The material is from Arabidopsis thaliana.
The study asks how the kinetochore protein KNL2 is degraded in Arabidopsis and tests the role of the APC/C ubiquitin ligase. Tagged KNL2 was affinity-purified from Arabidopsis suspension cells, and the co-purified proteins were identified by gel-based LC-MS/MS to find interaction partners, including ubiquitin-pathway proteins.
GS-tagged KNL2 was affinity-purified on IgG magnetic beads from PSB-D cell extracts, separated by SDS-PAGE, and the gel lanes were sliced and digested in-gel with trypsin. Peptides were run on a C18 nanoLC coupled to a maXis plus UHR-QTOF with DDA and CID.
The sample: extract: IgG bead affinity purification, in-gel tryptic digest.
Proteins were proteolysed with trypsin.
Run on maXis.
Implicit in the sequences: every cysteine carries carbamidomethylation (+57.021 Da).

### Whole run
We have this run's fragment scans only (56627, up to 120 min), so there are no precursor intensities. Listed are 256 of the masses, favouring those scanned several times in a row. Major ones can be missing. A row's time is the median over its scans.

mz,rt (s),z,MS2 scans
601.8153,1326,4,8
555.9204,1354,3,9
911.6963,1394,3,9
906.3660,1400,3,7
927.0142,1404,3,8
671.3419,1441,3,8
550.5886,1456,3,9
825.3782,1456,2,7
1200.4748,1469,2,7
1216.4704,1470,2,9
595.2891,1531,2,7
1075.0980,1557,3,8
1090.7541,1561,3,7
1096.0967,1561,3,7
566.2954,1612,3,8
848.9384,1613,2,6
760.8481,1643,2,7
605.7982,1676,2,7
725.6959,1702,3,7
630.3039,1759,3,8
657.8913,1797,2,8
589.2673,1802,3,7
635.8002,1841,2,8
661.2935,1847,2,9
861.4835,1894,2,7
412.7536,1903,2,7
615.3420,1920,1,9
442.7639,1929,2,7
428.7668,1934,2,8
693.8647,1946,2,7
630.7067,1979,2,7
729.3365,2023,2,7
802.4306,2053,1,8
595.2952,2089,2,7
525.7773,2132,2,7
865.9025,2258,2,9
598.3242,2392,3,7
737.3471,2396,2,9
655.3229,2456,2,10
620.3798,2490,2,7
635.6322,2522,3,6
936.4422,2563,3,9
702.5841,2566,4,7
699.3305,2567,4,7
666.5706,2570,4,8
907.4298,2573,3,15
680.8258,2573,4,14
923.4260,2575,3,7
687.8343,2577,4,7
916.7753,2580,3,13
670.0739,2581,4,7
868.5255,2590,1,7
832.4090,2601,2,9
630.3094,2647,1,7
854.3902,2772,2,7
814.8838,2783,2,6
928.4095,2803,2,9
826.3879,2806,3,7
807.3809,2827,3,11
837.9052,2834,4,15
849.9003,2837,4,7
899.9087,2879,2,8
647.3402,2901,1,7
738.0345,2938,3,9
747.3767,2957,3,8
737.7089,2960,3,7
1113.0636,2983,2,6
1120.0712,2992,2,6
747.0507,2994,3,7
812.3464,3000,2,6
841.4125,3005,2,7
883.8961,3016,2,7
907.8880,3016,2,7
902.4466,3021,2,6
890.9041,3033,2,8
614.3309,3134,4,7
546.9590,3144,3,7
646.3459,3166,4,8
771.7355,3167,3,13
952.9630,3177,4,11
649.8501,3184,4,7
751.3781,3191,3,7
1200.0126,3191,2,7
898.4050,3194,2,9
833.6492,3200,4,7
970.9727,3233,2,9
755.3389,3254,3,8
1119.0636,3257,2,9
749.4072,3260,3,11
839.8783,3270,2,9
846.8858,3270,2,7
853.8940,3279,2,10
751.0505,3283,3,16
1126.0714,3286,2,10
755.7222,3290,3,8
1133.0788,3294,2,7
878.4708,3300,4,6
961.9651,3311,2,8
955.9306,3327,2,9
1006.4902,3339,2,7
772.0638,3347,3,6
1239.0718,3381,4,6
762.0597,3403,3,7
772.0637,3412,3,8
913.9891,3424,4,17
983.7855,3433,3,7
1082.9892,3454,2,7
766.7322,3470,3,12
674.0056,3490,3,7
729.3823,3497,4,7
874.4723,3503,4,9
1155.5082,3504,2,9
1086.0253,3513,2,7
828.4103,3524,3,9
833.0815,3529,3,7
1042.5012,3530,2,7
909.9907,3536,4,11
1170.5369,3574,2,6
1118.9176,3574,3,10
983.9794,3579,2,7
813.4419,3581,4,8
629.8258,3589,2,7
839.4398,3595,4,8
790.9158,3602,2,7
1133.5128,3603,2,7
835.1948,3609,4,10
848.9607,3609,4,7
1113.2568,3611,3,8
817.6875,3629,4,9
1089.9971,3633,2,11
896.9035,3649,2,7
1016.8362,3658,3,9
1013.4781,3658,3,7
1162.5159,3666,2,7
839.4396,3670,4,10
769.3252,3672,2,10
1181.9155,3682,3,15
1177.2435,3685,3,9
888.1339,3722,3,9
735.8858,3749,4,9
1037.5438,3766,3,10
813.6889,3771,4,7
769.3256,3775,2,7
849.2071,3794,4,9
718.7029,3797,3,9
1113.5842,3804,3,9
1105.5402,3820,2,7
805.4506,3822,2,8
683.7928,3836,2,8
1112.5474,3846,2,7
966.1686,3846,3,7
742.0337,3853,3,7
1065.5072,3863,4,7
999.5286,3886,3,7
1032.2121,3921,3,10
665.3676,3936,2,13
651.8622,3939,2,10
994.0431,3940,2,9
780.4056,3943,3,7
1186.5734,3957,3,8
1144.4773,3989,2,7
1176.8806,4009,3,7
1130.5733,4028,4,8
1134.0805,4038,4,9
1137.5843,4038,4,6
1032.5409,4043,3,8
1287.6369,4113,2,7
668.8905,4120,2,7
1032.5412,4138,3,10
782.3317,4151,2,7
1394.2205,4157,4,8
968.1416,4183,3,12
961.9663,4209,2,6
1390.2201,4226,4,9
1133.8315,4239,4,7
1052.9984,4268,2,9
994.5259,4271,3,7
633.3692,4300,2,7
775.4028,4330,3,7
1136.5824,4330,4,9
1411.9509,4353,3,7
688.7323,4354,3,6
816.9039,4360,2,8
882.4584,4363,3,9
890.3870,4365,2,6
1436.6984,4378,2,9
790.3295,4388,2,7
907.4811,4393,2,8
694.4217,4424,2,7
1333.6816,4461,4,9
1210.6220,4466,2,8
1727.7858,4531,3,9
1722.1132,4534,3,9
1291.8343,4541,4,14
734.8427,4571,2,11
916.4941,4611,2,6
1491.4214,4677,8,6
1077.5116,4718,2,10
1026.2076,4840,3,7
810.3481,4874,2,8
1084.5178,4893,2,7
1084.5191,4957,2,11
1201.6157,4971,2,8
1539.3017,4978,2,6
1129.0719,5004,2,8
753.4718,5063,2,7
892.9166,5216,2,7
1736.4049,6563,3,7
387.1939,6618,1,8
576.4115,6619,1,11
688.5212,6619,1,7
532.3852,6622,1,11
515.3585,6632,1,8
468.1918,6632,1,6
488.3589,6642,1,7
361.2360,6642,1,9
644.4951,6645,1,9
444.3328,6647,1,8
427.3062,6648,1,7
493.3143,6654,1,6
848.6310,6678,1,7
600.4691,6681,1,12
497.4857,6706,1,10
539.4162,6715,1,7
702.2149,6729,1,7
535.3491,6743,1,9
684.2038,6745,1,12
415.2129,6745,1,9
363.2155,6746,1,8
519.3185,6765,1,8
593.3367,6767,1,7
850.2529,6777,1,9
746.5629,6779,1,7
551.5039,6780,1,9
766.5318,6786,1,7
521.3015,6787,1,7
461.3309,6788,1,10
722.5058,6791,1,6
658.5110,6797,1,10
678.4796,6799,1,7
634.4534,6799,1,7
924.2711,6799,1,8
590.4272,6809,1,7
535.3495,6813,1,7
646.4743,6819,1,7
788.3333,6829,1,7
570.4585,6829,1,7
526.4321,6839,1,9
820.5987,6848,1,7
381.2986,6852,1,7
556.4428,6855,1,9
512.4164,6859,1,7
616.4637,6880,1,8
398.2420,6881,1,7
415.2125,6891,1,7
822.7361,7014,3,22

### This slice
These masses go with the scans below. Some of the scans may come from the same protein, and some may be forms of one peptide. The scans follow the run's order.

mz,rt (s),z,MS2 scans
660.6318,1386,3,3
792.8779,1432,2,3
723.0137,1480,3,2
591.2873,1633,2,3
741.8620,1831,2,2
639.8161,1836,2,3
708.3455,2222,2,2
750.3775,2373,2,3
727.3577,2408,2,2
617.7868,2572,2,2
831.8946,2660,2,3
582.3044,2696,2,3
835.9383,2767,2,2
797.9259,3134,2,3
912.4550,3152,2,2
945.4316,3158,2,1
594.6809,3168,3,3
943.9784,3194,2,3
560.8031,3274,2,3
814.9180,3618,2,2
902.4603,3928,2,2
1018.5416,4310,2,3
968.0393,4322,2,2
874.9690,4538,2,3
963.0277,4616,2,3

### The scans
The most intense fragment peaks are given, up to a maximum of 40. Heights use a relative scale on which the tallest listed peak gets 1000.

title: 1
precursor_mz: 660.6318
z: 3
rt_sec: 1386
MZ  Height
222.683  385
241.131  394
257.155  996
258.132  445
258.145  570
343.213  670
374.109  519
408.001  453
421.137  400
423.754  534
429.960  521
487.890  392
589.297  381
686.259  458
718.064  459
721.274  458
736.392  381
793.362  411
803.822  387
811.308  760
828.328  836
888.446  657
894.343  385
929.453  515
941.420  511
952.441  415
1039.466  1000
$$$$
Match: QHAM(ox)DSAALSSTM(ox)NEVQK, very likely
From: Interactor of constitutive active ROPs 2, chloroplastic (ICR2, Q9ZQC5)
Matched peaks: {"1039.466": "y9", "828.328": "b8", "811.308": "b8-NH3", "888.446": "y8-CH4SO", "258.145": "y2-NH3", "941.420": "b9", "686.259": "b6", "952.441": "y8", "421.137": "int. AM(ox)DS", "803.822": "b15++"}

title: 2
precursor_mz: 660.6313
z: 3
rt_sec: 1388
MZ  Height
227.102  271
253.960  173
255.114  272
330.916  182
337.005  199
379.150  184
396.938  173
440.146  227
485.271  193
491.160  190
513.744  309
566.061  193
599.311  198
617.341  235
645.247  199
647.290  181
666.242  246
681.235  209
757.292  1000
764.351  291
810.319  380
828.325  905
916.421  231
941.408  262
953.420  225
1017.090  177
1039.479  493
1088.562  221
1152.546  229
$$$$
The same precursor as scan 1 and at about the same time. The peaks in common include that scan's b8, b9 and y9.
Match: QHAM(ox)DSAALSSTM(ox)NEVQK, toss-up
From: Interactor of constitutive active ROPs 2, chloroplastic (ICR2, Q9ZQC5), if the peptide is right
Matched peaks: {"757.292": "b7", "828.325": "b8", "1039.479": "y9", "810.319": "b8-H2O", "764.351": "y6", "941.408": "b9", "1152.546": "y10", "599.311": "y5-H2O", "485.271": "y4-H2O", "379.150": "b7++"}

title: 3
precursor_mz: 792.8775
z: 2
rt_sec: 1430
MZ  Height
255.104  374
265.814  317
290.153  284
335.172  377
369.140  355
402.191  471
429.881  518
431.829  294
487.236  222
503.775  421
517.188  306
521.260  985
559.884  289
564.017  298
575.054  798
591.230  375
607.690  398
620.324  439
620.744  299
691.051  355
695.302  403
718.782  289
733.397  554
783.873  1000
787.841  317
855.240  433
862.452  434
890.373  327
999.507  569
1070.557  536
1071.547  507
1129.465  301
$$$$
Match: EGEAQAHEIVSGTEK, very likely
From: Interactor of constitutive active ROPs 2, chloroplastic (ICR2, Q9ZQC5)
Matched peaks: {"783.873": "prec-H2O++", "521.260": "y5", "999.507": "y9", "733.397": "y7", "1070.557": "y10", "620.324": "y6", "862.452": "y8", "369.140": "b4-H2O"}

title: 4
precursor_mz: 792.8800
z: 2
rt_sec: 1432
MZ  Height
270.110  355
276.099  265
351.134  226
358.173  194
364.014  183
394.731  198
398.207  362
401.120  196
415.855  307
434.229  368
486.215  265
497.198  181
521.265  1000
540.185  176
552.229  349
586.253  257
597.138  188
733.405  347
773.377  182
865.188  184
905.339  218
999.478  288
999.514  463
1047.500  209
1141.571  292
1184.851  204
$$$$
The same precursor as scan 3 and at about the same time. Shared peaks include scan 3's y5, y7 and y9.
Match: EGEAQAHEIVSGTEK, very likely
From: Interactor of constitutive active ROPs 2, chloroplastic (ICR2, Q9ZQC5)
Matched peaks: {"521.265": "y5", "999.514": "y9", "434.229": "y4", "733.405": "y7", "586.253": "b6", "1047.500": "b10-NH3", "497.198": "b5-H2O"}

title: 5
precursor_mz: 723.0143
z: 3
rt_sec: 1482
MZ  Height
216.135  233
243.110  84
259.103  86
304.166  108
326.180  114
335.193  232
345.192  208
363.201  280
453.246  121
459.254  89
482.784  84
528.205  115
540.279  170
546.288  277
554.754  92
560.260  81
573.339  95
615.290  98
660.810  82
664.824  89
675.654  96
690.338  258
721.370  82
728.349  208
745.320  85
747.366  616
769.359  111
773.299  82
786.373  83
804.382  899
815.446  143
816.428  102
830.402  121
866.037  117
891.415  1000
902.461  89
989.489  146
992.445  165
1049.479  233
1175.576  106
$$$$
Match: SKFPLNQSSEGTSGGGSPNSTK, near certain
From: Microtubule-associated protein 70-3 (MAP70.3, Q9ZUA3)
Matched peaks: {"891.415": "y10", "804.382": "y9", "747.366": "y8", "363.201": "b3", "546.288": "y5", "690.338": "y7", "1049.479": "y12", "216.135": "b2", "335.193": "y3", "345.192": "b3-H2O", "540.279": "int. PLNQS", "992.445": "y11", "989.489": "b9", "815.446": "b7", "453.246": "int. PLNQ", "1175.576": "b11", "573.339": "b5", "902.461": "b8", "259.103": "int. SGGG", "243.110": "int. NQ", "786.373": "y9-H2O"}

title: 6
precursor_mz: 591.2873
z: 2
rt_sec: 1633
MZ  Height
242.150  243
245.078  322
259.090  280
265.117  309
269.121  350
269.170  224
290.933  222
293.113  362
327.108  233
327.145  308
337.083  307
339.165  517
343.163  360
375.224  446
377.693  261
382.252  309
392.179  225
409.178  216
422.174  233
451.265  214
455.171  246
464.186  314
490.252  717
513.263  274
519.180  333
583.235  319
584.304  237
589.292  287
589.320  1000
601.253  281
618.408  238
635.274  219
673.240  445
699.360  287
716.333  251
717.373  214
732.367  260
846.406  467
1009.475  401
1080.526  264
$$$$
Match: TAYEQVDEVK, near certain
From: Interactor of constitutive active ROPs 2, chloroplastic (ICR2, Q9ZQC5)
Matched peaks: {"589.320": "y5", "490.252": "y4", "846.406": "y7", "375.224": "y3", "1009.475": "y8", "343.163": "int. QVD", "699.360": "y6-H2O", "1080.526": "y9", "717.373": "y6"}

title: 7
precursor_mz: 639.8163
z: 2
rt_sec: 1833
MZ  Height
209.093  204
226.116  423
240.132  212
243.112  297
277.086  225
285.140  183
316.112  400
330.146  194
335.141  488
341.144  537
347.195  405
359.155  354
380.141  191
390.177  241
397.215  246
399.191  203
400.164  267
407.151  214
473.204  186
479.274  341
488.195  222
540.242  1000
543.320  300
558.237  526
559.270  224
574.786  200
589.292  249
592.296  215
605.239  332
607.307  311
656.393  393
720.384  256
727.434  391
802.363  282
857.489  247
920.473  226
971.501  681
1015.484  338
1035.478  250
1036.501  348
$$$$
Match: DKDEAIEM(ox)LAK, very likely
From: Microtubule-associated protein 70-3 (MAP70.3, Q9ZUA3) (or a close relative)
Matched peaks: {"971.501": "y9-CH4SO", "341.144": "b3-H2O", "558.237": "b10-NH3++", "226.116": "b2-H2O", "316.112": "int. DEA", "656.393": "y6-CH4SO", "727.434": "y7-CH4SO", "359.155": "b3", "607.307": "y5", "720.384": "y6", "1035.478": "y9", "589.292": "y5-H2O", "920.473": "y8", "488.195": "b4"}

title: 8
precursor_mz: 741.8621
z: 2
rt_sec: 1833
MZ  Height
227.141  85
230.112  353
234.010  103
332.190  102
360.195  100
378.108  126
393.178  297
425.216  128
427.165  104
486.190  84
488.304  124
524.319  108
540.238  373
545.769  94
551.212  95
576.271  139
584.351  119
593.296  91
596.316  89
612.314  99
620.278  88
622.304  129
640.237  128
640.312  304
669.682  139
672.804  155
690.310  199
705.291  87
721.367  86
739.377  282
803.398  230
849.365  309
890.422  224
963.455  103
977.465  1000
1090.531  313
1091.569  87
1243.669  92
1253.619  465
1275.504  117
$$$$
Match: TQYISSINNESAR, near certain
From: Protein PAF1 homolog (VIP2, F4HQA1)
Matched peaks: {"977.465": "y9", "1253.619": "y11", "230.112": "b2", "1090.531": "y10", "393.178": "b3", "803.398": "y7", "890.422": "y8", "690.310": "y6", "576.271": "y5", "545.769": "y10++", "593.296": "b5"}

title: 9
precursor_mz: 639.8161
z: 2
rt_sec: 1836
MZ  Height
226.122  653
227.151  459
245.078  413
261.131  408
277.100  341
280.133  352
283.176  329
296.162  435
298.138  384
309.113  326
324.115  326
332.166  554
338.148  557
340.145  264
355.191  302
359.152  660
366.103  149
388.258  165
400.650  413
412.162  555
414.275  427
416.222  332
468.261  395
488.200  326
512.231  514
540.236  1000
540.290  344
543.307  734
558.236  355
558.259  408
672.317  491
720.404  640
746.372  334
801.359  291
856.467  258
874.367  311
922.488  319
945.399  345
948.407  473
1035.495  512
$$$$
The same precursor as scan 7 and at about the same time. Shared peaks include scan 7's b3, b4 and y9.
Match: DKDEAIEM(ox)LAK, near certain
From: Microtubule-associated protein 70-3 (MAP70.3, Q9ZUA3) (or a close relative)
Matched peaks: {"359.152": "b3", "226.122": "b2-H2O", "720.404": "y6", "1035.495": "y9", "672.317": "b6", "948.407": "b8", "558.259": "b10-NH3++", "488.200": "b4", "801.359": "b7"}

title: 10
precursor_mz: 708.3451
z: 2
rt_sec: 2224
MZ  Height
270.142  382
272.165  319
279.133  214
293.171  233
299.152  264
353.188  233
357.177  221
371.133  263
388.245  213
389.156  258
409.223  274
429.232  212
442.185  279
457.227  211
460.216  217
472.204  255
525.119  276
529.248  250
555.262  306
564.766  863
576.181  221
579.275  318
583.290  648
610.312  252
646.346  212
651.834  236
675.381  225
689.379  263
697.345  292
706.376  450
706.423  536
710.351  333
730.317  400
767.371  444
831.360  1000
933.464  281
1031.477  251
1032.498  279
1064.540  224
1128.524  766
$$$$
Match: ISSPSLTM(ox)SSSFR, near certain
From: Microtubule-associated protein 70-3 (MAP70.3, Q9ZUA3)
Matched peaks: {"831.360": "y7", "564.766": "y10++", "1128.524": "y10", "583.290": "y5", "730.317": "y6", "270.142": "b3-H2O", "409.223": "y3", "1031.477": "y9"}

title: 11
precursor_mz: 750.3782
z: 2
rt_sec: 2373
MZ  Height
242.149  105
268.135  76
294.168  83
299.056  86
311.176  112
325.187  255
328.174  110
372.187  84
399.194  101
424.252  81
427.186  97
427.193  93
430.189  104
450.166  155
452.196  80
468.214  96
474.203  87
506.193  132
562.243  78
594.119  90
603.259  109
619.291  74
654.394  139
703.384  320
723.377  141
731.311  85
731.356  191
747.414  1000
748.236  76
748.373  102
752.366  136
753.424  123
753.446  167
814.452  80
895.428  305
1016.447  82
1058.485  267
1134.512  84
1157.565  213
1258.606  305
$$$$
Match: IQTVYGDSGLQYR, very likely
From: F1N19.17 (Q9SGV5)
Matched peaks: {"1258.606": "y11", "895.428": "y8", "1058.485": "y9", "325.187": "b3-H2O", "1157.565": "y10", "723.377": "y6", "242.149": "b2", "424.252": "b4-H2O"}

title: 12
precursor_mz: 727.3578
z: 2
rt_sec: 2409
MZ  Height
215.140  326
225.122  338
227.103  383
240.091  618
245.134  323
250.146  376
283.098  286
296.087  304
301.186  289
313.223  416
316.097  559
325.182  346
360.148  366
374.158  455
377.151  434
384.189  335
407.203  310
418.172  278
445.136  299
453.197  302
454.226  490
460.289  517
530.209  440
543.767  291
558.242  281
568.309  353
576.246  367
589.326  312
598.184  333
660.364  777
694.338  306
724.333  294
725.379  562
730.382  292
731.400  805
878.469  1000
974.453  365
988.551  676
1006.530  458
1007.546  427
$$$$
Match: ASM(ox)AAQFAAEATLR, near certain
From: Microtubule-associated protein 70-3 (MAP70.3, Q9ZUA3) (or a close relative)
Matched peaks: {"878.469": "y8", "731.400": "y7", "660.364": "y6", "460.289": "y4", "1006.530": "y9", "377.151": "b4", "576.246": "b6", "384.189": "b5-CH4SO", "589.326": "y5", "558.242": "b6-H2O", "418.172": "int. M(ox)AAQ"}

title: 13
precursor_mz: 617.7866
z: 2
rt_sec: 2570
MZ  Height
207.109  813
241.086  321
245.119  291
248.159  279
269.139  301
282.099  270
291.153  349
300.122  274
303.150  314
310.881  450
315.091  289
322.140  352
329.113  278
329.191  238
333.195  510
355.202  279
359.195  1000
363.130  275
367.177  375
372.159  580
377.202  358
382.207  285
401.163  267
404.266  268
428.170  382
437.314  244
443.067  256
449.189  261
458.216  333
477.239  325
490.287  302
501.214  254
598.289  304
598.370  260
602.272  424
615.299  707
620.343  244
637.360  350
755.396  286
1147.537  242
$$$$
Match: SFSM(ox)EFLETK, near certain
From: Transcription factor 25 (At2g46900, A0A178VSX5)
Matched peaks: {"359.195": "y3-H2O", "207.109": "a2", "377.202": "y3", "322.140": "b3", "637.360": "y5", "490.287": "y4", "248.159": "y2", "1147.537": "y9"}

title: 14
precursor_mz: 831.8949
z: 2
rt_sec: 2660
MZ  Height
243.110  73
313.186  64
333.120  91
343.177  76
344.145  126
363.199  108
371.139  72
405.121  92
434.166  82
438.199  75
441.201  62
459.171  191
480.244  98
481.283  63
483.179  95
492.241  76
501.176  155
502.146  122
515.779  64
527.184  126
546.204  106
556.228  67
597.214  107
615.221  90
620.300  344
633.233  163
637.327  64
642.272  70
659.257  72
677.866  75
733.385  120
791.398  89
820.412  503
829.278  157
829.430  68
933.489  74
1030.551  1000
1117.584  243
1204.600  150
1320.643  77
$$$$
Match: DDLDSSPISIQESTR, near certain
From: Mitochondrial Rho GTPase 1 (MIRO1, Q8RXF8)
Matched peaks: {"1030.551": "y9", "820.412": "y7", "620.300": "y5", "1117.584": "y10", "459.171": "b4", "633.233": "b6", "344.145": "b3", "733.385": "y6", "363.199": "y3", "546.204": "b5", "615.221": "b6-H2O", "492.241": "y4", "933.489": "y8", "515.779": "y9++"}

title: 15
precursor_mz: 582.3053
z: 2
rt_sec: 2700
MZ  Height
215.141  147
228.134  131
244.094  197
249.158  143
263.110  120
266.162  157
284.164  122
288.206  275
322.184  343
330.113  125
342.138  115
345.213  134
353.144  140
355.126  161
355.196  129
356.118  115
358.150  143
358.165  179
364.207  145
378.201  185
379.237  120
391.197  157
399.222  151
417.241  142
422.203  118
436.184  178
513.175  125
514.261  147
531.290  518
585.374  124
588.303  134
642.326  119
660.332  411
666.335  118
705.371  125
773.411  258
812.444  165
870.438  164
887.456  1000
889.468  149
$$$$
Match: YLNLENELR, near certain
From: Transcription factor 25 (At2g46900, A0A178VSX5)
Matched peaks: {"887.456": "y7", "531.290": "y4", "660.332": "y5", "288.206": "y2", "773.411": "y6", "244.094": "int. EN", "378.201": "y6-H2O++", "870.438": "y7-NH3", "391.197": "b3", "514.261": "y4-NH3", "249.158": "a2", "417.241": "y3", "228.134": "int. LN", "642.326": "y5-H2O"}

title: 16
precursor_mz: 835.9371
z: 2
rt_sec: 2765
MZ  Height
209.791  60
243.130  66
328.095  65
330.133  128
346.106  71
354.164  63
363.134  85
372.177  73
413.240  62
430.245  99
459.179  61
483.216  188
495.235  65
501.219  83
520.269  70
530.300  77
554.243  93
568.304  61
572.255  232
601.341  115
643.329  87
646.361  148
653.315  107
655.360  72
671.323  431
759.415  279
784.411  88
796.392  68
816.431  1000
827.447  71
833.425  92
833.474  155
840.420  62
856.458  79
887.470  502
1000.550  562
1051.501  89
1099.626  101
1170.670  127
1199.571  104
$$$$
Match: ELEEAVLAGGTAANAVR, near certain
From: Microtubule-associated protein 70-3 (MAP70.3, Q9ZUA3)
Matched peaks: {"816.431": "y9", "1000.550": "y11", "887.470": "y10", "671.323": "b6", "759.415": "y8", "572.255": "b5", "1170.670": "y13", "601.341": "y6", "653.315": "b6-H2O", "1099.626": "y12", "554.243": "b5-H2O", "784.411": "b7", "643.329": "a6", "501.219": "b4", "530.300": "y5", "372.177": "b3", "243.130": "b2", "354.164": "b3-H2O", "413.240": "int. EAVL"}

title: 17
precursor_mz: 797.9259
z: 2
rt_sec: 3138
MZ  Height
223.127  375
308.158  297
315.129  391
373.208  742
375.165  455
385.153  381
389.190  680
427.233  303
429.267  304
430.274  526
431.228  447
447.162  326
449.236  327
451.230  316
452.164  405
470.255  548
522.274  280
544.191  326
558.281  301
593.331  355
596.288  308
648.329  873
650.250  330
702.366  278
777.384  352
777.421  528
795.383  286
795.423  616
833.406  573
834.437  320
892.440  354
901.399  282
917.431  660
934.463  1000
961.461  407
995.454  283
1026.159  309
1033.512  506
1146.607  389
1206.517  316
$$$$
Match: ISTFLVTNAQFPEK, very likely
From: S-adenosyl-L-methionine-dependent tRNA 4-demethylwyosine synthase (TYW1, Q8RXN5)
Matched peaks: {"934.463": "y8", "648.329": "y5", "373.208": "y3", "917.431": "y8-NH3", "833.406": "y7", "1033.512": "y9", "431.228": "b4-H2O", "1146.607": "y10", "449.236": "b4"}

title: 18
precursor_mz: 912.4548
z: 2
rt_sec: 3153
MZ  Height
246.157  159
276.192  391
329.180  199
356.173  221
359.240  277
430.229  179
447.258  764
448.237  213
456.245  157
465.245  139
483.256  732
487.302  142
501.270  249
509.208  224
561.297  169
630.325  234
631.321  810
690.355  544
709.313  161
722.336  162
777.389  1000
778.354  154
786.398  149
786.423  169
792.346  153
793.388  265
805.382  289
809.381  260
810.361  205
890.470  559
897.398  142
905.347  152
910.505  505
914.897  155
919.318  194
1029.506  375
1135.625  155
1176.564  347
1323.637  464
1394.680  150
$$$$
Match: SGIATAFFNENNAQLAR, near certain
From: DEAD-box ATP-dependent RNA helicase 11 (RH11, Q8LA13)
Matched peaks: {"777.389": "b8-H2O", "483.256": "b6-H2O", "1323.637": "y11", "1029.506": "y9", "1176.564": "y10", "359.240": "y3", "501.270": "b6", "630.325": "b7-H2O", "329.180": "b4", "430.229": "b5", "786.423": "y7", "246.157": "y2", "1394.680": "y12", "487.302": "y4"}

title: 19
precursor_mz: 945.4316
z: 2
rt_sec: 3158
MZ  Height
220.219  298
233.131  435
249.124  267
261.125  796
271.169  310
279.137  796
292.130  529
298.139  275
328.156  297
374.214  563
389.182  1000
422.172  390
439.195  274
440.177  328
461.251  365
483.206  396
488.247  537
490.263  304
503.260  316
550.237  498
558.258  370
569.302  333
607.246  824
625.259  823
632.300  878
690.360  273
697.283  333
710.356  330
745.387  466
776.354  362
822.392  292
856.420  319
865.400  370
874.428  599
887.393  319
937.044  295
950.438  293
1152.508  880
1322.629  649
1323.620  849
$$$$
Match: EFYQGIDYELEEGAAR, near certain
From: Pentatricopeptide repeat-containing protein At1g79490, mitochondrial (EMB2217, Q9SAK0)
Matched peaks: {"1152.508": "y10", "632.300": "y6", "607.246": "b5-H2O", "625.259": "b5", "1322.629": "y12", "874.428": "y8", "374.214": "y4", "292.130": "int. YQ", "550.237": "b4-H2O", "745.387": "y7", "422.172": "b3-H2O", "440.177": "b3", "856.420": "y8-H2O", "503.260": "y5", "439.195": "int. FYQ", "249.124": "a2"}

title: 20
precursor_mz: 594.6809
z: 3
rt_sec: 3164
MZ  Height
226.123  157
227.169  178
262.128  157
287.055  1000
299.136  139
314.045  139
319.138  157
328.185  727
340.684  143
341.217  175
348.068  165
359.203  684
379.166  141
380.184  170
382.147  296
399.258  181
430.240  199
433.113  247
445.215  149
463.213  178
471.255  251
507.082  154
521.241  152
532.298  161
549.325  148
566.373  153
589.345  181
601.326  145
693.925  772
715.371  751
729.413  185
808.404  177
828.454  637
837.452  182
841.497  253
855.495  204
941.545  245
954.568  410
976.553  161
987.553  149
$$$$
Match: KPIVQQFLLNEIPSR, very likely
From: Pentatricopeptide repeat-containing protein At1g79490, mitochondrial (EMB2217, Q9SAK0)
Matched peaks: {"715.371": "y6", "359.203": "y3", "828.454": "y7", "954.568": "b8", "841.497": "b7", "941.545": "y8", "341.217": "int. IVQ", "566.373": "b5", "601.326": "y5"}

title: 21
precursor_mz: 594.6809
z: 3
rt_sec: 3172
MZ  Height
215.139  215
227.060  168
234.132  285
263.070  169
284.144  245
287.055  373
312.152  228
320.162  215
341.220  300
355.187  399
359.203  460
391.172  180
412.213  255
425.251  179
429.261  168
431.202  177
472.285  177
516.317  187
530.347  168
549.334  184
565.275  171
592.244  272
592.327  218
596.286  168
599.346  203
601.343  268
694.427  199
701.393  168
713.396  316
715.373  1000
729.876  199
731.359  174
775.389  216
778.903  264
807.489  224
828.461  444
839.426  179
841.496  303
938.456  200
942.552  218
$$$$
Same precursor as scan 20 and at about the same time. Shared peaks include scan 20's b7, y3, y6 and y7.
Match: KPIVQQFLLNEIPSR, very likely
From: Pentatricopeptide repeat-containing protein At1g79490, mitochondrial (EMB2217, Q9SAK0)
Matched peaks: {"715.373": "y6", "359.203": "y3", "828.461": "y7", "713.396": "y12-H2O++", "841.496": "b7", "341.220": "int. IVQ", "694.427": "b6", "549.334": "b5-NH3", "472.285": "y4"}

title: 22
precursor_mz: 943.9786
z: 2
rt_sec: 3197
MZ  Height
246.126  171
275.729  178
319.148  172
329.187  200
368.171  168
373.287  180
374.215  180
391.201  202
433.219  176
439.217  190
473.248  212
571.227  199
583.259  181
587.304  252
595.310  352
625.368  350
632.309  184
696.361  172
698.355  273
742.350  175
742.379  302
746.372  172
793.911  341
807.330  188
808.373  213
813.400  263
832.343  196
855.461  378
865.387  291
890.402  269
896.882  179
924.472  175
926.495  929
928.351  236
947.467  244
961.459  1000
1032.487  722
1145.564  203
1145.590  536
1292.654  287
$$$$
Match: ATEPPVFLAPSSISEDAR, very likely
From: M phase phosphoprotein 10 (MPP10, Q9FJY5)
Matched peaks: {"961.459": "y9", "926.495": "b9", "1032.487": "y10", "1145.590": "y11", "855.461": "b8", "595.310": "b6", "625.368": "int. PPVFLA", "742.379": "b7", "1292.654": "y12", "696.361": "y13++"}

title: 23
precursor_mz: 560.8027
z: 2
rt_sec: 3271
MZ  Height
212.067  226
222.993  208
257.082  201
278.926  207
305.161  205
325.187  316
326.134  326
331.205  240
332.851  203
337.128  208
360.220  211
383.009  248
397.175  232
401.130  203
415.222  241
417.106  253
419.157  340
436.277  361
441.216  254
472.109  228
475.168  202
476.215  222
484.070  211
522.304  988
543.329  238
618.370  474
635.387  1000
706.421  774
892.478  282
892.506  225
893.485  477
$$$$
Match: EVDAALSLFR, very likely
From: Pentatricopeptide repeat-containing protein At1g79490, mitochondrial (EMB2217, Q9SAK0)
Matched peaks: {"635.387": "y5", "522.304": "y4", "706.421": "y6", "618.370": "y5-NH3", "326.134": "b3-H2O", "892.478": "y8", "397.175": "b4-H2O", "305.161": "y2-NH3"}

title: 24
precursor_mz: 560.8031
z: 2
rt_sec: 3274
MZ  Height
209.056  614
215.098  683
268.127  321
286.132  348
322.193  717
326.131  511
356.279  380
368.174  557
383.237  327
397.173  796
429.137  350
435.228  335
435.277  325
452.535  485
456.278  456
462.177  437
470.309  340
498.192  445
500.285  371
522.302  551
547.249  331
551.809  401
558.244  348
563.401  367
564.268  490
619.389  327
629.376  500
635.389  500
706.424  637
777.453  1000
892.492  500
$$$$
The same precursor as scan 23 and at about the same time. The peaks in common include that scan's y4, y5, y6 and y8.
Match: EVDAALSLFR, near certain
From: Pentatricopeptide repeat-containing protein At1g79490, mitochondrial (EMB2217, Q9SAK0)
Matched peaks: {"777.453": "y7", "397.173": "b4-H2O", "322.193": "y2", "706.424": "y6", "522.302": "y4", "326.131": "b3-H2O", "635.389": "y5", "892.492": "y8", "435.277": "y3"}

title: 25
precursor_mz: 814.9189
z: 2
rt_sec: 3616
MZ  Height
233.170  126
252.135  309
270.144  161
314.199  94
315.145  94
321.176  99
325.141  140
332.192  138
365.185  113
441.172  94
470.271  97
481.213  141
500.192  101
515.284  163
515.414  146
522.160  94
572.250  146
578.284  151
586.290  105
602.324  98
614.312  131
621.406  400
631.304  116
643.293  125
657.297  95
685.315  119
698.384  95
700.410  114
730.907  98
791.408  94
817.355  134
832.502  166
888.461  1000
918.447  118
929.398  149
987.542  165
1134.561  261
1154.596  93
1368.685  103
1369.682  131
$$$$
Match: FLAYM(ox)VPSLDELSK, very likely
From: Protein PAF1 homolog (VIP2, F4HQA1)
Matched peaks: {"888.461": "y8", "1134.561": "y10", "987.542": "y9", "332.192": "b3", "1369.682": "y12 M+1", "1368.685": "y12", "791.408": "y7"}

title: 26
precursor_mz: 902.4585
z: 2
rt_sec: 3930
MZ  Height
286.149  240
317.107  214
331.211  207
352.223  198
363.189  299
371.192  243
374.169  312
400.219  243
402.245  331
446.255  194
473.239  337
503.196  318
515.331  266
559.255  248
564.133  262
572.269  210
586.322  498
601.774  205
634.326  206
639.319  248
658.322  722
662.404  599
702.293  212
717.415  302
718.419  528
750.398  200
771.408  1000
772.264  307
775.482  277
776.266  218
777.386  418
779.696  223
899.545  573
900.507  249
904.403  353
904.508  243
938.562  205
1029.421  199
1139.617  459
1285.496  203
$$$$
Match: LAADFM(ox)SNYIFLAVGR, near certain
From: DEAD-box ATP-dependent RNA helicase 11 (RH11, Q8LA13)
Matched peaks: {"662.404": "y6", "1139.617": "y10", "402.245": "y4", "775.482": "y7", "515.331": "y5", "371.192": "b4", "331.211": "y3", "938.562": "y8", "1029.421": "b9"}

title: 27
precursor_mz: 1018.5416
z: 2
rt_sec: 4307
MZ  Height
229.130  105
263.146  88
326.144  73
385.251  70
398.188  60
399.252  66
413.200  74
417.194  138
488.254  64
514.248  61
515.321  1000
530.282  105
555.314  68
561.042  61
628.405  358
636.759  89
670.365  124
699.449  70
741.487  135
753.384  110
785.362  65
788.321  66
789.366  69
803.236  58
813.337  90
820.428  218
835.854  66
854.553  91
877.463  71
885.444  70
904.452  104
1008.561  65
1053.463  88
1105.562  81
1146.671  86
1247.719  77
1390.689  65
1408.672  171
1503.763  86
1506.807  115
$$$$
Match: TDSLLDGSTYELIIPSLAK, very likely
From: Pentatricopeptide repeat-containing protein At1g79490, mitochondrial (EMB2217, Q9SAK0)
Matched peaks: {"515.321": "y5", "628.405": "y6", "1408.672": "b13", "417.194": "b4", "741.487": "y7", "1506.807": "y14", "530.282": "b5", "1053.463": "b10", "1146.671": "y10", "1503.763": "b14-H2O", "1247.719": "y11", "789.366": "b8", "1390.689": "b13-H2O"}

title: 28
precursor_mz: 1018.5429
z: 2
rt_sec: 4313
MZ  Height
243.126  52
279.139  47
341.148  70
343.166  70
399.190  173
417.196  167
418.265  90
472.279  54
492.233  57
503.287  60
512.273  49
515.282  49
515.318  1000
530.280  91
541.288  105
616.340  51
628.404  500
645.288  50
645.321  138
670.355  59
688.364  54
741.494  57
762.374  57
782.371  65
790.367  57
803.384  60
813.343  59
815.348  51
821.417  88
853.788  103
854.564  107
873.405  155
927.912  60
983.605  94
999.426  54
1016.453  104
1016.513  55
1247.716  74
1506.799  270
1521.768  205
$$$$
Same precursor as scan 27 and at about the same time. Shared peaks include scan 27's b4, b5, y5, y6, y7, y11 and y14.
Match: TDSLLDGSTYELIIPSLAK, near certain
From: Pentatricopeptide repeat-containing protein At1g79490, mitochondrial (EMB2217, Q9SAK0)
Matched peaks: {"515.318": "y5", "628.404": "y6", "1506.799": "y14", "1521.768": "b14", "399.190": "b4-H2O", "417.196": "b4", "854.564": "y8", "983.605": "y9", "530.280": "b5", "418.265": "y4", "1247.716": "y11", "741.494": "y7", "512.273": "b5-H2O"}

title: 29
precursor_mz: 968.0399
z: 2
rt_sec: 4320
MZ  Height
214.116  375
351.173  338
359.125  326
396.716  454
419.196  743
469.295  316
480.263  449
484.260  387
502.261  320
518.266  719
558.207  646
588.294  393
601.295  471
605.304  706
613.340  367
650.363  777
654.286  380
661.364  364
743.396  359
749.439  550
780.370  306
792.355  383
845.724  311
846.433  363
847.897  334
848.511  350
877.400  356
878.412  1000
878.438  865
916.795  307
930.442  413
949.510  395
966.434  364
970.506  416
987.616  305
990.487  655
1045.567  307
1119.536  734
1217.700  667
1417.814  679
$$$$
Match: SLM(ox)AVSIGAAAVVVGLAAYR, very likely
From: Mitochondrial Rho GTPase 1 (MIRO1, Q8RXF8)
Matched peaks: {"650.363": "y6", "419.196": "b4", "518.266": "b5", "605.304": "b6", "1417.814": "y15", "1217.700": "y13", "749.439": "y7", "480.263": "y4", "970.506": "b11-H2O", "846.433": "b9", "848.511": "y8"}

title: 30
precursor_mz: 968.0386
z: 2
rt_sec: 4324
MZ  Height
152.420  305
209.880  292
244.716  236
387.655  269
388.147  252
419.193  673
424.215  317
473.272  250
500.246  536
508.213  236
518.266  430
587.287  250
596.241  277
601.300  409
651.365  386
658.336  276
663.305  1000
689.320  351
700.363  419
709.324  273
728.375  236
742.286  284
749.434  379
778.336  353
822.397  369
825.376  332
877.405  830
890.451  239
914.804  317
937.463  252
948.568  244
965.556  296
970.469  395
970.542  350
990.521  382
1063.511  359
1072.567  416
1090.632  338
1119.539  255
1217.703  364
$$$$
The same precursor as scan 29 and at about the same time. Shared peaks include scan 29's b4, b5, y7 and y13.
Match: SLM(ox)AVSIGAAAVVVGLAAYR, toss-up
From: Mitochondrial Rho GTPase 1 (MIRO1, Q8RXF8), if the peptide is right
Matched peaks: {"419.193": "b4", "500.246": "b5-H2O", "518.266": "b5", "700.363": "b7-H2O", "749.434": "y7", "1217.703": "y13", "587.287": "b6-H2O"}

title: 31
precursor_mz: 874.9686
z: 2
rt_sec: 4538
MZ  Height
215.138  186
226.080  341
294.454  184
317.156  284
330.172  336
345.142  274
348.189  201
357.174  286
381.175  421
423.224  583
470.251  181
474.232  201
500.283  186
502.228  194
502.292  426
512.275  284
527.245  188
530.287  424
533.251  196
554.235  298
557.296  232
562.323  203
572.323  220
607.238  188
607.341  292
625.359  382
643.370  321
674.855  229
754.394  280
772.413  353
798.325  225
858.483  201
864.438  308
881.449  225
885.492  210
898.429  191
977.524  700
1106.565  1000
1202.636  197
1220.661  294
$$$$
Match: TLDSLLELQEALFEK, near certain
From: rRNA processing protein-like protein (C24_LOCUS26261, A0A5S9YGQ0)
Matched peaks: {"1106.565": "y9", "977.524": "y8", "423.224": "y3", "530.287": "b5", "625.359": "b6-H2O", "772.413": "b7", "330.172": "b3", "643.370": "b6", "864.438": "y7", "607.341": "y5", "512.275": "b5-H2O", "754.394": "b7-H2O", "885.492": "b8", "1202.636": "y10-NH3", "215.138": "b2"}

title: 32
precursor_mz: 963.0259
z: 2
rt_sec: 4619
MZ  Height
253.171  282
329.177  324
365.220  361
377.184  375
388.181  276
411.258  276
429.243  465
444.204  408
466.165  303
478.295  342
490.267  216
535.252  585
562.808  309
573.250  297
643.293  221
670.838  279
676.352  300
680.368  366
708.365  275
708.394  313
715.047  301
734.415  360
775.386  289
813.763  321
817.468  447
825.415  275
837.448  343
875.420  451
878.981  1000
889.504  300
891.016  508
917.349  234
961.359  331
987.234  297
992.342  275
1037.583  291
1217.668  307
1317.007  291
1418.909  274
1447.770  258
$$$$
Match: PAPVITEEVTASLEDLIK, likely
From: M phase phosphoprotein 10 (MPP10, Q9FJY5), if the peptide is right
Matched peaks: {"878.981": "y16++", "817.468": "y7", "365.220": "b4", "837.448": "b8", "478.295": "b5", "708.394": "b7", "1217.668": "y11", "1447.770": "y13"}

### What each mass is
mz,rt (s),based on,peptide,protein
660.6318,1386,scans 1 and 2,QHAM(ox)DSAALSSTM(ox)NEVQK,ICR2
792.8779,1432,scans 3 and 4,EGEAQAHEIVSGTEK,ICR2
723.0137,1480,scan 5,SKFPLNQSSEGTSGGGSPNSTK,MAP70.3
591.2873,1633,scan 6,TAYEQVDEVK,ICR2
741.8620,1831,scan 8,TQYISSINNESAR,VIP2
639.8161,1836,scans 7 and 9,DKDEAIEM(ox)LAK,MAP70.3 (or a close relative)
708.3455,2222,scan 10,ISSPSLTM(ox)SSSFR,MAP70.3
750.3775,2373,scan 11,IQTVYGDSGLQYR,F1N19.17 (Q9SGV5)
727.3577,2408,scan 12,ASM(ox)AAQFAAEATLR,MAP70.3 (or a close relative)
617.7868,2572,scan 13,SFSM(ox)EFLETK,Transcription factor 25 (A0A178VSX5)
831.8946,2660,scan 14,DDLDSSPISIQESTR,MIRO1
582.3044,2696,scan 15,YLNLENELR,Transcription factor 25 (A0A178VSX5)
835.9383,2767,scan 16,ELEEAVLAGGTAANAVR,MAP70.3
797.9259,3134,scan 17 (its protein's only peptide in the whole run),ISTFLVTNAQFPEK,TYW1 (rests on one peptide)
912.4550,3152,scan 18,SGIATAFFNENNAQLAR,RH11
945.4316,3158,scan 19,EFYQGIDYELEEGAAR,EMB2217
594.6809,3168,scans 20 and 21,KPIVQQFLLNEIPSR,EMB2217
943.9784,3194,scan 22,ATEPPVFLAPSSISEDAR,MPP10
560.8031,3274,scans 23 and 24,EVDAALSLFR,EMB2217
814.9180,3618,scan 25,FLAYM(ox)VPSLDELSK,VIP2
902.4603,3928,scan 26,LAADFM(ox)SNYIFLAVGR,RH11
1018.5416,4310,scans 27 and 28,TDSLLDGSTYELIIPSLAK,EMB2217
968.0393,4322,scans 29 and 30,SLM(ox)AVSIGAAAVVVGLAAYR,MIRO1
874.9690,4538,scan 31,TLDSLLELQEALFEK,rRNA processing protein-like protein (A0A5S9YGQ0)
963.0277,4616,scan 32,PAPVITEEVTASLEDLIK (uncertain),"MPP10, if the peptide is right"

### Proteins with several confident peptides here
- Scans 1, 3, 4 and 6: 3 peptides of Interactor of constitutive active ROPs 2, chloroplastic (ICR2, Q9ZQC5). These scans cover residues 153-170, 207-221 and 326-335 of its 583 residues. Scan 2 may belong here too.
- Scans 5, 7, 9, 10, 12 and 16: 5 peptides of Microtubule-associated protein 70-3 (MAP70.3, Q9ZUA3). These scans cover residues 26-38, 151-164, 278-294, 482-503 and 546-556 of its 629 residues. 2 of the peptides could also come from a close relative.
- Scans 8 and 25: 2 peptides of Protein PAF1 homolog (VIP2, F4HQA1). These scans cover residues 305-317 and 438-451 of its 589 residues.
- Scans 13 and 15: 2 peptides of Transcription factor 25 (At2g46900, A0A178VSX5). These scans cover residues 151-159 and 211-220 of its 627 residues.
- Scans 14 and 29: 2 peptides of Mitochondrial Rho GTPase 1 (MIRO1, Q8RXF8). These scans cover residues 548-562 and 619-638 of its 648 residues. Scan 30 may belong here too.
- Scans 18 and 26: 2 peptides of DEAD-box ATP-dependent RNA helicase 11 (RH11, Q8LA13). These scans cover residues 355-370 and 505-521 of its 612 residues.
- Scans 19, 20, 21, 23, 24, 27 and 28: 4 peptides of Pentatricopeptide repeat-containing protein At1g79490, mitochondrial (EMB2217, Q9SAK0). These scans cover residues 184-193, 307-325, 649-664 and 788-802 of its 836 residues.